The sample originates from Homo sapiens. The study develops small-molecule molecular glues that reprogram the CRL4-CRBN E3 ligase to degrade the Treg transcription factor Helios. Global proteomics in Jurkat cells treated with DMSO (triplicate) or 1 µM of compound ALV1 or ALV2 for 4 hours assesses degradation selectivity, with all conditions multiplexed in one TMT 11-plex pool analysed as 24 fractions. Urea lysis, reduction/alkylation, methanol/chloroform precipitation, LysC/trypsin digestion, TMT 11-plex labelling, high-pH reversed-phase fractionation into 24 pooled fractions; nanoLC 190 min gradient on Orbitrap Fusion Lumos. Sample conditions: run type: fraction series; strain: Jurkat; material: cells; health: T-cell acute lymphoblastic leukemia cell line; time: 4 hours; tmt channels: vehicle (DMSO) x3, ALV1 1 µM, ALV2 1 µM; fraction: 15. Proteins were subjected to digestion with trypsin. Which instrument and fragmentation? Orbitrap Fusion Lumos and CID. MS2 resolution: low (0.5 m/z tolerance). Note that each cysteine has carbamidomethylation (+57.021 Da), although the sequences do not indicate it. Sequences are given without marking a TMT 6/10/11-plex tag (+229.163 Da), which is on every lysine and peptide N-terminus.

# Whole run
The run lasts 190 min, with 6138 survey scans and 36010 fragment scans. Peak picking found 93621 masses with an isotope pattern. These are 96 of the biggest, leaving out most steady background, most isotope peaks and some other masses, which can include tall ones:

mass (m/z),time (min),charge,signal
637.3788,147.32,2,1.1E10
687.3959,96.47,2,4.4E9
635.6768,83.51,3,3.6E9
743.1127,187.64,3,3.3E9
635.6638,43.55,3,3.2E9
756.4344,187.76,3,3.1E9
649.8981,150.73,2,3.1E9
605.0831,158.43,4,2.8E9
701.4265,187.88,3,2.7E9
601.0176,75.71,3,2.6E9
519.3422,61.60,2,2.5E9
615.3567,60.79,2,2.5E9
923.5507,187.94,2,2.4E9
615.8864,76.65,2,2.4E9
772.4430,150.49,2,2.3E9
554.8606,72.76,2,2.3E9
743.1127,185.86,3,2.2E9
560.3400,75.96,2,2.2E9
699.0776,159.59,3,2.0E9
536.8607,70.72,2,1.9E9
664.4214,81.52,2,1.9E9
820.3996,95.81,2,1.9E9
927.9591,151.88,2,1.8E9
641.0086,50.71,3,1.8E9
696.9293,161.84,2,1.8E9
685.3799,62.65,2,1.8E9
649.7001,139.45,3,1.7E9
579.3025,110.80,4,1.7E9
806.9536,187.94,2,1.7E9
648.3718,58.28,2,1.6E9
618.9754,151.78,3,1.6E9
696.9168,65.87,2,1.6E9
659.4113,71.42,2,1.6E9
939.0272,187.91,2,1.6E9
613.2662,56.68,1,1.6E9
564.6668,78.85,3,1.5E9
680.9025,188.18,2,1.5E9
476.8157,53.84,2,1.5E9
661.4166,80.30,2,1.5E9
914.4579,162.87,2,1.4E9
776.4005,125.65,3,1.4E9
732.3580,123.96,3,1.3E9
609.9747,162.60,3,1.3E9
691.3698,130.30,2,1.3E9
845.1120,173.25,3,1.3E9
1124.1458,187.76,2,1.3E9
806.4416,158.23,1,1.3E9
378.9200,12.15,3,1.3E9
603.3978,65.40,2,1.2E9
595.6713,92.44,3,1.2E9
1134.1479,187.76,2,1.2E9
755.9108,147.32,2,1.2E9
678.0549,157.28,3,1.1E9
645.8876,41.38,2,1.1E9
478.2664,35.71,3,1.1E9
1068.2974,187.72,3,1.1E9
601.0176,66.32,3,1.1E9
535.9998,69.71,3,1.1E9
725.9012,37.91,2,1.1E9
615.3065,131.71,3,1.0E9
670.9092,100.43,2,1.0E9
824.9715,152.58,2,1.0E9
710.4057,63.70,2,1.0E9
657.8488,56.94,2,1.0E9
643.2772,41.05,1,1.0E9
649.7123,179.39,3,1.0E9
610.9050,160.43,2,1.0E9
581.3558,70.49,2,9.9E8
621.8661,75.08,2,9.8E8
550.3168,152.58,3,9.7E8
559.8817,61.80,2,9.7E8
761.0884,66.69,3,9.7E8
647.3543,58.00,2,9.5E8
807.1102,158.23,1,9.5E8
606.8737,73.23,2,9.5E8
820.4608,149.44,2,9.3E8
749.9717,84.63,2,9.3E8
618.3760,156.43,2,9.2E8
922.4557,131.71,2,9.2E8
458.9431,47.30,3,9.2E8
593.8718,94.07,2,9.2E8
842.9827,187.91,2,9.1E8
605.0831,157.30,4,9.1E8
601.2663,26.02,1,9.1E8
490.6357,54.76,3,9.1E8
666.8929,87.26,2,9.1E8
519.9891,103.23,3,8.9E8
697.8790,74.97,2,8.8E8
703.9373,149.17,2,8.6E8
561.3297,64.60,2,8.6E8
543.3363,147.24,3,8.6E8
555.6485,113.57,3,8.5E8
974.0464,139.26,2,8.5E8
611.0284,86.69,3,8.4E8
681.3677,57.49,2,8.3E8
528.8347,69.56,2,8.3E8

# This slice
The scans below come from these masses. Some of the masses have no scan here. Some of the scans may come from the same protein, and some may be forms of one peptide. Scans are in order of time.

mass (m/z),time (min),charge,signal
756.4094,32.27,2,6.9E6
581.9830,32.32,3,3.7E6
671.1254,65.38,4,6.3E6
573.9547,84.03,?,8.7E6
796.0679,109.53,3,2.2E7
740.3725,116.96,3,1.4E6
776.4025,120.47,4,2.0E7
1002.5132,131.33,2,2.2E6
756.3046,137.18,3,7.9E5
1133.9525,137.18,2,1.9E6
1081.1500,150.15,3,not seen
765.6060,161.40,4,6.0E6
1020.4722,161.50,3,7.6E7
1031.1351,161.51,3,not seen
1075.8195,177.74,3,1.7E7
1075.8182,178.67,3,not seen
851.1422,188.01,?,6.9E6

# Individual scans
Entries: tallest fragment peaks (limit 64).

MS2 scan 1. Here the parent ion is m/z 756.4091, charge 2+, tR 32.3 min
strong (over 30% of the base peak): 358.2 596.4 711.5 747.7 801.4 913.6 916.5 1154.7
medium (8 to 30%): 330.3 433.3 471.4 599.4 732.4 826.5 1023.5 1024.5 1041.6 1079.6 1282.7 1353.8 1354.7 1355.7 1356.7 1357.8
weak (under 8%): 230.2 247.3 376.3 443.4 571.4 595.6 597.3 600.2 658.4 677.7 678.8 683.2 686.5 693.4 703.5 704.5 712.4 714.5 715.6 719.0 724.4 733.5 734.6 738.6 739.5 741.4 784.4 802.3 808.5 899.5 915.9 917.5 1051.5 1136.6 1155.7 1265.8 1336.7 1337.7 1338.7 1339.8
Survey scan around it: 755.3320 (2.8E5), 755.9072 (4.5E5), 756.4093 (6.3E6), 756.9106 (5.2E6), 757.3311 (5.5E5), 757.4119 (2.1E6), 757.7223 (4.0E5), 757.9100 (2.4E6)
Candidates, best first:
1. QIQSDDYGK (high, 99%)
Protein: Spectrin beta chain, non-erythrocytic 1 (SPTBN1, Q01082)
Assigned peaks:
376.3,y1
433.3,y2
596.4,y3
711.5,y4
826.5,y5
913.6,y6
1041.6,y7
1154.7,y8
358.2,b1
471.4,b2
599.4,b3
686.5,b4
801.4,b5
916.5,b6
1079.6,b7
1136.6,b8
693.4,y4-H2O
808.5,y5-H2O
1023.5,y7-H2O
1024.5,y7-NH3
899.5,b6-NH3
330.3,a1
443.4,a2
571.4,a3
747.7,p-H2O²⁺
597.3,y3 13C
712.4,y4 13C
802.3,b5 13C
917.5,b6 13C
1155.7,y8 13C

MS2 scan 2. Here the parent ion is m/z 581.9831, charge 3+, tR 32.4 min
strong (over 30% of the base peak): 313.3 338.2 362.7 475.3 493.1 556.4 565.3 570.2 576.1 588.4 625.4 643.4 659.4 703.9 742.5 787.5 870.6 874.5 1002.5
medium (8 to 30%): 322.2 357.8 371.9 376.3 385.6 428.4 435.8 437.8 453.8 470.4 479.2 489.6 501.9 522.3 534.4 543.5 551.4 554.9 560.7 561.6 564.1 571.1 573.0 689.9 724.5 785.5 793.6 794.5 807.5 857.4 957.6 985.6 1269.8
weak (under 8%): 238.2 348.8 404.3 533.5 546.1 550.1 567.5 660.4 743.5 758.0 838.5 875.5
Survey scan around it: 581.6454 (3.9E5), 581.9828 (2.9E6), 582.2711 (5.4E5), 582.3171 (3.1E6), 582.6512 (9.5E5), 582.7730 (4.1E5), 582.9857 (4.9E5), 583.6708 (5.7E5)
Candidates, best first:
1. PTQSVQSQALHYR (high, 99%)
Protein: Serine/threonine-protein kinase TAO3 (TAOK3, Q9H2K8)
Assigned peaks:
338.2,y2
475.3,y3
238.2,y3²⁺
588.4,y4
659.4,y5
787.5,y6
874.5,y7
437.8,y7²⁺
1002.5,y8
501.9,y8²⁺
551.4,y9²⁺
428.4,b2
556.4,b3
643.4,b4
322.2,b4²⁺
742.5,b5
371.9,b5²⁺
870.6,b6
435.8,b6²⁺
957.6,b7
479.2,b7²⁺
543.5,b8²⁺
1269.8,b10
703.9,b11²⁺
785.5,b12²⁺
857.4,y7-NH3
985.6,y8-NH3
625.4,b4-H2O
724.5,b5-H2O
470.4,b7-H2O²⁺
534.4,b8-H2O²⁺
576.1,p-H2O³⁺
660.4,y5 13C
743.5,b5 13C
875.5,y7 13C

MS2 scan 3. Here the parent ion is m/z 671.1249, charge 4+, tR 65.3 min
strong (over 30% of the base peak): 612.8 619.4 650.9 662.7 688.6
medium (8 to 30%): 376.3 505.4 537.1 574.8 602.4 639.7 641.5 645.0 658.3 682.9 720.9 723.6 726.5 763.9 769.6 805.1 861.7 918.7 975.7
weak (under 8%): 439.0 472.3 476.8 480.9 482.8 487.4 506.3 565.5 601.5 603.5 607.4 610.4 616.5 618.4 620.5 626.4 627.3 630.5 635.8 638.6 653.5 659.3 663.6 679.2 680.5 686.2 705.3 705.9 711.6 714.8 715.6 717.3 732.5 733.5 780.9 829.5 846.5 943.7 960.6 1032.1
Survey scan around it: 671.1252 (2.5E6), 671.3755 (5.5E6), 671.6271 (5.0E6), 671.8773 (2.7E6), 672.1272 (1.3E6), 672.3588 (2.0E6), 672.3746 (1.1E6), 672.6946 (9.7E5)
Candidates, best first:
1. AVPETRPNHTIYINNLNEK (high, 99%)
Protein: U1 small nuclear ribonucleoprotein A (SNRPA, P09012)
Assigned peaks:
376.3,y1
505.4,y2
619.4,y3
732.5,y4
846.5,y5
960.6,y6
626.4,b4
616.5,b9²⁺
723.6,b11²⁺
805.1,b12²⁺
861.7,b13²⁺
574.8,b13³⁺
918.7,b14²⁺
612.8,b14³⁺
975.7,b15²⁺
650.9,b15³⁺
1032.1,b16²⁺
688.6,b16³⁺
769.6,b18³⁺
487.4,y2-H2O
602.4,y3-NH3
537.1,b12³⁺ or y7²⁺
506.3,y2 13C
603.5,y3-NH3 13C
620.5,y3 13C
627.3,b4 13C
733.5,y4 13C

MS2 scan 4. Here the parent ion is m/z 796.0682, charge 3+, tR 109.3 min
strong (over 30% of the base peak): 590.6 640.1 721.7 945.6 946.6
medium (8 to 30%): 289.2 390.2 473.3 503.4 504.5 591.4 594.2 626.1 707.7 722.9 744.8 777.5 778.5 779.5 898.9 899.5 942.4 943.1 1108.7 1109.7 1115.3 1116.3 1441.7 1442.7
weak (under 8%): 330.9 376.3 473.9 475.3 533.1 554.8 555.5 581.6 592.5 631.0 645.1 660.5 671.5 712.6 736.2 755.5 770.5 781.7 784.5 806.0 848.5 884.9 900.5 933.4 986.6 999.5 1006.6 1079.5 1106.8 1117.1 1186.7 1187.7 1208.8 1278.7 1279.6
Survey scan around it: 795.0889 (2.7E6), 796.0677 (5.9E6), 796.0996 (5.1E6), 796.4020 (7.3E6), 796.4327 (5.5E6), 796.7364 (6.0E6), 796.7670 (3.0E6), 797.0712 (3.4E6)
Candidates, best first:
1. YFSGAHDGDVYPAWSQK (high, 99%)
Protein: Zinc finger and BTB domain-containing protein 7A (ZBTB7A, O95365)
Assigned peaks:
376.3,y1
591.4,y3
777.5,y4
848.5,y5
945.6,y6
473.3,y6²⁺
1108.7,y7
554.8,y7²⁺
755.5,b5
533.1,b8²⁺
590.6,b9²⁺
1278.7,b10
640.1,b10²⁺
1441.7,b11
721.7,b11²⁺
898.9,b14²⁺
942.4,b15²⁺
631.0,b10-H2O²⁺
504.5,y2 or b7²⁺
592.5,y3 13C
946.6,y6 13C

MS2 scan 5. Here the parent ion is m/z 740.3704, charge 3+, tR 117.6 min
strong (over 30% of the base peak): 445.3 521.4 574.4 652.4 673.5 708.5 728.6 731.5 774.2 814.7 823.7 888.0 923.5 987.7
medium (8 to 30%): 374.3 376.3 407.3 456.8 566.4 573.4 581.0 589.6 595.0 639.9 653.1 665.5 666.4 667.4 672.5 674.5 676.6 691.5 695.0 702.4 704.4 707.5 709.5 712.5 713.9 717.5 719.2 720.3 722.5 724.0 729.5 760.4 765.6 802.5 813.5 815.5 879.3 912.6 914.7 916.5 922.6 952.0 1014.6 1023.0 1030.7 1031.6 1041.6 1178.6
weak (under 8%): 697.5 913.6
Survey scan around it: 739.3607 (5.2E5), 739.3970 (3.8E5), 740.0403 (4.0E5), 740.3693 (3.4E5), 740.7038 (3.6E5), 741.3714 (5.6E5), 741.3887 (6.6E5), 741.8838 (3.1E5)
Candidates, best first:
1. HDIAFVEFDNEVQ(+0.98)AGAAR (medium, 80%)
2. HDIAFVEFDN(+0.98)EVQAGAAR (very low, 15%)
Localization is not certain.
Protein: U1 small nuclear ribonucleoprotein A (SNRPA, P09012)
Assigned peaks, taking the likeliest candidate:
374.3,y4
445.3,y5
574.4,y6
673.5,y7
802.5,y8
916.5,y9
1031.6,y10
1178.6,y11
666.4,b4
813.5,b5
407.3,b5²⁺
912.6,b6
1041.6,b7
521.4,b7²⁺
595.0,b8²⁺
652.4,b9²⁺
774.2,b11²⁺
823.7,b12²⁺
888.0,b13²⁺
923.5,b14²⁺
952.0,b15²⁺
987.7,b16²⁺
1023.0,b17²⁺
667.4,b4 13C
674.5,y7 13C
913.6,b6 13C

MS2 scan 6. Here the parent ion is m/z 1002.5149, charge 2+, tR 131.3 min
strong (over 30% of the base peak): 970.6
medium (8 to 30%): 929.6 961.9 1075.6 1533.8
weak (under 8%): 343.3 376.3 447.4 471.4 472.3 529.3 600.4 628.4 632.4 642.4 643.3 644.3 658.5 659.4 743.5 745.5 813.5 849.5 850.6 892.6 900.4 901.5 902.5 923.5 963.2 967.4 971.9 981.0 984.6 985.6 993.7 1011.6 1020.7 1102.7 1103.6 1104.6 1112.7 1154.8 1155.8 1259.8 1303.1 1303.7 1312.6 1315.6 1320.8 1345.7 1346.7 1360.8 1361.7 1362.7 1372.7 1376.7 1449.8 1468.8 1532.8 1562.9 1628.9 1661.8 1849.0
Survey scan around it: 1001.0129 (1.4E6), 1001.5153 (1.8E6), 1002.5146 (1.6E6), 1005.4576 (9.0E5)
Candidates, best first:
1. ELGVGQM(+15.99)DWGNNLGLR (fairly high, 90%)
Protein: 182 kDa tankyrase-1-binding protein (TNKS1BP1, Q9C0C2)
Assigned peaks:
743.5,y7
929.6,y8
1376.7,y12
1532.8,y14
472.3,b2
529.3,b3
628.4,b4
813.5,b6
1075.6,b8
1628.9,y15-NH3
600.4,a4
993.7,p-H2O²⁺

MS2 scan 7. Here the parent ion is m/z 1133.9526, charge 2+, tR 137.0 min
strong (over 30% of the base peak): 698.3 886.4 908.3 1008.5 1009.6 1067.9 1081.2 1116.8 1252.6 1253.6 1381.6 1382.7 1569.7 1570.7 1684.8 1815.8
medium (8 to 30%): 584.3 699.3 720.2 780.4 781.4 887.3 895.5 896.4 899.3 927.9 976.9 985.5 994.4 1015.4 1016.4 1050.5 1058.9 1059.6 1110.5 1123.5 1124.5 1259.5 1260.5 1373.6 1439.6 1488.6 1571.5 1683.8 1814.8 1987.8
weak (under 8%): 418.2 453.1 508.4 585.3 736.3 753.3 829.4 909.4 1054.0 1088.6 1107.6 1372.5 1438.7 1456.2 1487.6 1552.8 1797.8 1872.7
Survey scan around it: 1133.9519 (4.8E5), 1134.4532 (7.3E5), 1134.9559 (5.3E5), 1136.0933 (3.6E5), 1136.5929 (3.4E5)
Candidates, best first:
1. YDSGQDLDEEGMNMGDFD (high, 99%)
Protein: DnaJ homolog subfamily C member 7 (DNAJC7, Q99615)
Assigned peaks:
453.1,y4
584.3,y5
698.3,y6
829.4,y7
886.4,y8
1015.4,y9
1259.5,y11
1372.5,y12
1487.6,y13
508.4,b2
780.4,b5
895.5,b6
1008.5,b7
1123.5,b8
1252.6,b9
1381.6,b10
1438.7,b11
1569.7,b12
1683.8,b13
1814.8,b14
1552.8,b12-NH3
1797.8,b14-NH3
699.3,y6 13C
781.4,b5 13C
887.3,y8 13C
1016.4,y9 13C

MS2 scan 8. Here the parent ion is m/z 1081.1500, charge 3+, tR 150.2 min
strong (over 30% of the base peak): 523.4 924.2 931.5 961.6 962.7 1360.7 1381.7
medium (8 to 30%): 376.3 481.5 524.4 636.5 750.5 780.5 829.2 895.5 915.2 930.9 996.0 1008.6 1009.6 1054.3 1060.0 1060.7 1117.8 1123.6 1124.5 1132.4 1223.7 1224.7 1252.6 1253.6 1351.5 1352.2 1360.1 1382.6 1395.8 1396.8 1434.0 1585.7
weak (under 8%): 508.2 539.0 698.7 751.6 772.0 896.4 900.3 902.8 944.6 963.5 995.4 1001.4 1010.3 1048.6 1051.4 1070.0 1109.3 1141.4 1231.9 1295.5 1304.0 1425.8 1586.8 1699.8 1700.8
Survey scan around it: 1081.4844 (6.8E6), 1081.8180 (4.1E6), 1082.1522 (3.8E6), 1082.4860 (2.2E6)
Against scan 7, the neutral mass is about 974.54 Da heavier. Shared peaks include scan 7's b2, b5, b6, b7, b8, b9 and b10.
Candidates, best first:
1. YDSGQDLDEEGM(+15.99)NM(+15.99)GDFDPNNIFK (high, 99%)
Protein: DnaJ homolog subfamily C member 7 (DNAJC7, Q99615)
Assigned peaks:
376.3,y1
523.4,y2
636.5,y3
750.5,y4
961.6,y6
481.5,y6²⁺
539.0,y7²⁺
1223.7,y8
1395.8,y10
698.7,y10²⁺
772.0,y11²⁺
829.2,y12²⁺
902.8,y13²⁺
930.9,y14²⁺
995.4,y15²⁺
1060.0,y16²⁺
1117.8,y17²⁺
1231.9,y19²⁺
508.2,b2
780.5,b5
895.5,b6
1008.6,b7
1123.6,b8
1252.6,b9
1381.7,b10
1585.7,b12
1699.8,b13
924.2,b14²⁺
1360.1,b22²⁺
1434.0,b23²⁺
944.6,y6-NH3
915.2,b14-H2O²⁺
524.4,y2 13C
751.6,y4 13C
896.4,b6 13C
962.7,y6 13C
1009.6,b7 13C
1124.5,b8 13C
1224.7,y8 13C
1253.6,b9 13C
1382.6,b10 13C
1396.8,y10 13C
1586.8,b12 13C
1700.8,b13 13C

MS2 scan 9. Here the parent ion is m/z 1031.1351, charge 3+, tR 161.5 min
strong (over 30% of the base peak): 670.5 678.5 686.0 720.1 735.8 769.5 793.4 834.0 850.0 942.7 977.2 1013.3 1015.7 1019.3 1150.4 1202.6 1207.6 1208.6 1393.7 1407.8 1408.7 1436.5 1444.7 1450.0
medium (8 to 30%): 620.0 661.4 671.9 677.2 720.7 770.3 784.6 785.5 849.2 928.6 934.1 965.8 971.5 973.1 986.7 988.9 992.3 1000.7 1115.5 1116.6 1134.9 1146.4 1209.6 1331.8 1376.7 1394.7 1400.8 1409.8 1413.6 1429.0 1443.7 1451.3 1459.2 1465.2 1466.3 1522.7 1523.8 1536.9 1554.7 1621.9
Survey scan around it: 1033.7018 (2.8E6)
Candidates, best first: none found

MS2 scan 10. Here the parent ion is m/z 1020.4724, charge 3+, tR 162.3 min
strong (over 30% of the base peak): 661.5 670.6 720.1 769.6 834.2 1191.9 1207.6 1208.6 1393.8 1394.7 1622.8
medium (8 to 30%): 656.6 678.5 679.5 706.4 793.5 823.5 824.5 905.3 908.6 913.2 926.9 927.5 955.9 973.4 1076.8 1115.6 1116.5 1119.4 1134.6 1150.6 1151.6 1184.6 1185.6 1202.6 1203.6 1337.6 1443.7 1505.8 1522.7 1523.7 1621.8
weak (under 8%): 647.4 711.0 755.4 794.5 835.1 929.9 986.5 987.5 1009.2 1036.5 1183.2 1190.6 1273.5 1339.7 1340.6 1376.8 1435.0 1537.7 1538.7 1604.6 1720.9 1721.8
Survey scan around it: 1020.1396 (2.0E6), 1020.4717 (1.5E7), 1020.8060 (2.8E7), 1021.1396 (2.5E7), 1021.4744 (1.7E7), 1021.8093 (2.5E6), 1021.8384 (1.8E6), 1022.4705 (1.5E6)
Candidates, best first:
1. EYWDYESHVVEWGNQDDYQLVR (high, 99%)
Protein: Casein kinase II subunit alpha (CSNK2A1, P68400) (or a close relative)
Assigned peaks:
678.5,y5
793.5,y6
908.6,y7
1036.5,y8
1150.6,y9
1207.6,y10
1522.7,y12
1621.8,y13
1720.9,y14
973.4,y16²⁺
1119.4,y18²⁺
823.5,b4
986.5,b5
1115.6,b6
1202.6,b7
1339.7,b8
670.6,b8²⁺
720.1,b9²⁺
1537.7,b10
769.6,b10²⁺
834.2,b11²⁺
926.9,b12²⁺
955.9,b13²⁺
1076.8,b15²⁺
1191.9,b17²⁺
1190.6,y10-NH3
1376.8,y11-NH3
1505.8,y12-NH3
1184.6,b7-H2O
1393.8,b20²⁺ or y11
679.5,y5 13C
794.5,y6 13C
824.5,b4 13C
1116.5,b6 13C
1151.6,y9 13C
1185.6,b7-H2O 13C
1203.6,b7 13C
1208.6,y10 13C
1340.6,b8 13C
1523.7,y12 13C
1538.7,b10 13C
1622.8,y13 13C
1721.8,y14 13C

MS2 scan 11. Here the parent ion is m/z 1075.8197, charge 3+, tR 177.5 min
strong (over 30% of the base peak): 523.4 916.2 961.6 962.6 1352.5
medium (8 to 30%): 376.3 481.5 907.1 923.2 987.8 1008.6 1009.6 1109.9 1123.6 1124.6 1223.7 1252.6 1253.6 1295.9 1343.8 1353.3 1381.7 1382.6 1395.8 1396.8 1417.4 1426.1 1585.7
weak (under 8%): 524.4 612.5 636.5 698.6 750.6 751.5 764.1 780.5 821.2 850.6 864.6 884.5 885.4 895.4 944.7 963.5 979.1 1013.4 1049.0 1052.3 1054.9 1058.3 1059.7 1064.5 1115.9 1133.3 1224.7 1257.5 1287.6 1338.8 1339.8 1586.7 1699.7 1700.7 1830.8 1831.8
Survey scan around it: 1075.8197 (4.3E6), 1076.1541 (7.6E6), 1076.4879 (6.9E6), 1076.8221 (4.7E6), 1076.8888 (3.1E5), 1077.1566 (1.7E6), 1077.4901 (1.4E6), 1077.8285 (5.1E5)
Relative to scan 8, this peptide measures about 15.99 Da lighter. Recurring here: scan 8's y2, y3, y4, y6, y6²⁺, y8, y10 and y10²⁺. Shifted by that mass, divided by the ion's charge: that scan's b14²⁺ to 916.2, b22²⁺ to 1352.5, y11²⁺ to 764.1, y12²⁺ to 821.2, y14²⁺ to 923.2.
Candidates, best first:
1. YDSGQDLDEEGM(+15.99)NMGDFDPNNIFK (high, 98%)
Protein: DnaJ homolog subfamily C member 7 (DNAJC7, Q99615)
Assigned peaks:
376.3,y1
523.4,y2
636.5,y3
750.6,y4
864.6,y5
961.6,y6
481.5,y6²⁺
1223.7,y8
612.5,y8²⁺
1338.8,y9
1395.8,y10
698.6,y10²⁺
764.1,y11²⁺
821.2,y12²⁺
923.2,y14²⁺
987.8,y15²⁺
1052.3,y16²⁺
1109.9,y17²⁺
1287.6,y20²⁺
1417.4,y23²⁺
780.5,b5
895.4,b6
1008.6,b7
1123.6,b8
1252.6,b9
1381.7,b10
1585.7,b12
1699.7,b13
850.6,b13²⁺
1830.8,b14
916.2,b14²⁺
1133.3,b18²⁺
1295.9,b21²⁺
1352.5,b22²⁺
1059.7,y7-NH3
907.1,b14-H2O²⁺
524.4,y2 13C
751.5,y4 13C
962.6,y6 13C
1009.6,b7 13C
1224.7,y8 13C
1253.6,b9 13C
1339.8,y9 13C
1382.6,b10 13C
1396.8,y10 13C
1586.7,b12 13C
1700.7,b13 13C
1831.8,b14 13C

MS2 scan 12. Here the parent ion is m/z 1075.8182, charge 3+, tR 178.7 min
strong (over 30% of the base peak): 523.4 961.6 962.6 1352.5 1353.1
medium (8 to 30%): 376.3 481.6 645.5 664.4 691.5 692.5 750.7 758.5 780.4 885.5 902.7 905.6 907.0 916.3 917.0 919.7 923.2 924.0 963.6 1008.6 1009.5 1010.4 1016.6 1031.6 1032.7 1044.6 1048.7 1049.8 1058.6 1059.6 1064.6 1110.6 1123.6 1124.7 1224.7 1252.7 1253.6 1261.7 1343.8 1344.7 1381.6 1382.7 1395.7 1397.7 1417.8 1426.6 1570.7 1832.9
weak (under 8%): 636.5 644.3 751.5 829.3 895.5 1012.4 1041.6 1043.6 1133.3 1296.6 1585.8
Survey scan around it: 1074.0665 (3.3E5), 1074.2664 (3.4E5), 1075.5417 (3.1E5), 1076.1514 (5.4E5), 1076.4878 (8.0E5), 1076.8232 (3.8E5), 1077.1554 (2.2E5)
Same precursor as scan 11. Recurring here: that scan's y1, y2, y3, y4, y6, y6²⁺, y10 and y14²⁺.
Candidates, best first:
1. YDSGQDLDEEGM(+15.99)NMGDFDPNNIFK (low, 60%)
2. YDSGQDLDEEGMNM(+15.99)GDFDPNNIFK (low, 40%)
Localization is not certain.
Protein: DnaJ homolog subfamily C member 7 (DNAJC7, Q99615)
Assigned peaks, taking the likeliest candidate:
376.3,y1
523.4,y2
636.5,y3
750.7,y4
961.6,y6
481.6,y6²⁺
1395.7,y10
923.2,y14²⁺
780.4,b5
895.5,b6
1008.6,b7
1123.6,b8
1252.7,b9
1381.6,b10
691.5,b10²⁺
1585.8,b12
916.3,b14²⁺
1133.3,b18²⁺
1352.5,b22²⁺
1058.6,y7-H2O
885.5,y13-H2O²⁺
907.0,b14-H2O²⁺
1224.7,a9
1059.6,y7-H2O 13C
1124.7,b8 13C

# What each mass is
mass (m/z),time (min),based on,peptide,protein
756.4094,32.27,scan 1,QIQSDDYGK,SPTBN1
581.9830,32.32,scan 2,PTQSVQSQALHYR,TAOK3
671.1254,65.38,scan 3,AVPETRPNHTIYINNLNEK,SNRPA
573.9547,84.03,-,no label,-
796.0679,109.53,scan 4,YFSGAHDGDVYPAWSQK,ZBTB7A
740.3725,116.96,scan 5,HDIAFVEFDNEVQ(+0.98)AGAAR (site uncertain),SNRPA
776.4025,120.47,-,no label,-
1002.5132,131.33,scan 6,ELGVGQM(+15.99)DWGNNLGLR,TNKS1BP1
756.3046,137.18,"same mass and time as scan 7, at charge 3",YDSGQDLDEEGMNMGDFD,DNAJC7
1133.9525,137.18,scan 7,YDSGQDLDEEGMNMGDFD,DNAJC7
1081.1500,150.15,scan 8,YDSGQDLDEEGM(+15.99)NM(+15.99)GDFDPNNIFK,DNAJC7
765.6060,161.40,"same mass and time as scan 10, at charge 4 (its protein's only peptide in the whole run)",EYWDYESHVVEWGNQDDYQLVR,CSNK2A1 (or a close relative) (rests on one peptide)
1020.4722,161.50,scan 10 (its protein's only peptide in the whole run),EYWDYESHVVEWGNQDDYQLVR,CSNK2A1 (or a close relative) (rests on one peptide)
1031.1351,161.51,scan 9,no label,-
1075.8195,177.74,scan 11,YDSGQDLDEEGM(+15.99)NMGDFDPNNIFK,DNAJC7
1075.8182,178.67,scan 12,YDSGQDLDEEGM(+15.99)NMGDFDPNNIFK (site uncertain),DNAJC7
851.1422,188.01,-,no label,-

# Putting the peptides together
- Scans 3 and 5: 2 peptides of U1 small nuclear ribonucleoprotein A (SNRPA, P09012). These scans cover residues 2-20 and 244-261 of its 282 residues.
- Scans 7, 8, 11 and 12: 2 peptides of DnaJ homolog subfamily C member 7 (DNAJC7, Q99615). These scans cover residues 447-470 of its 494 residues.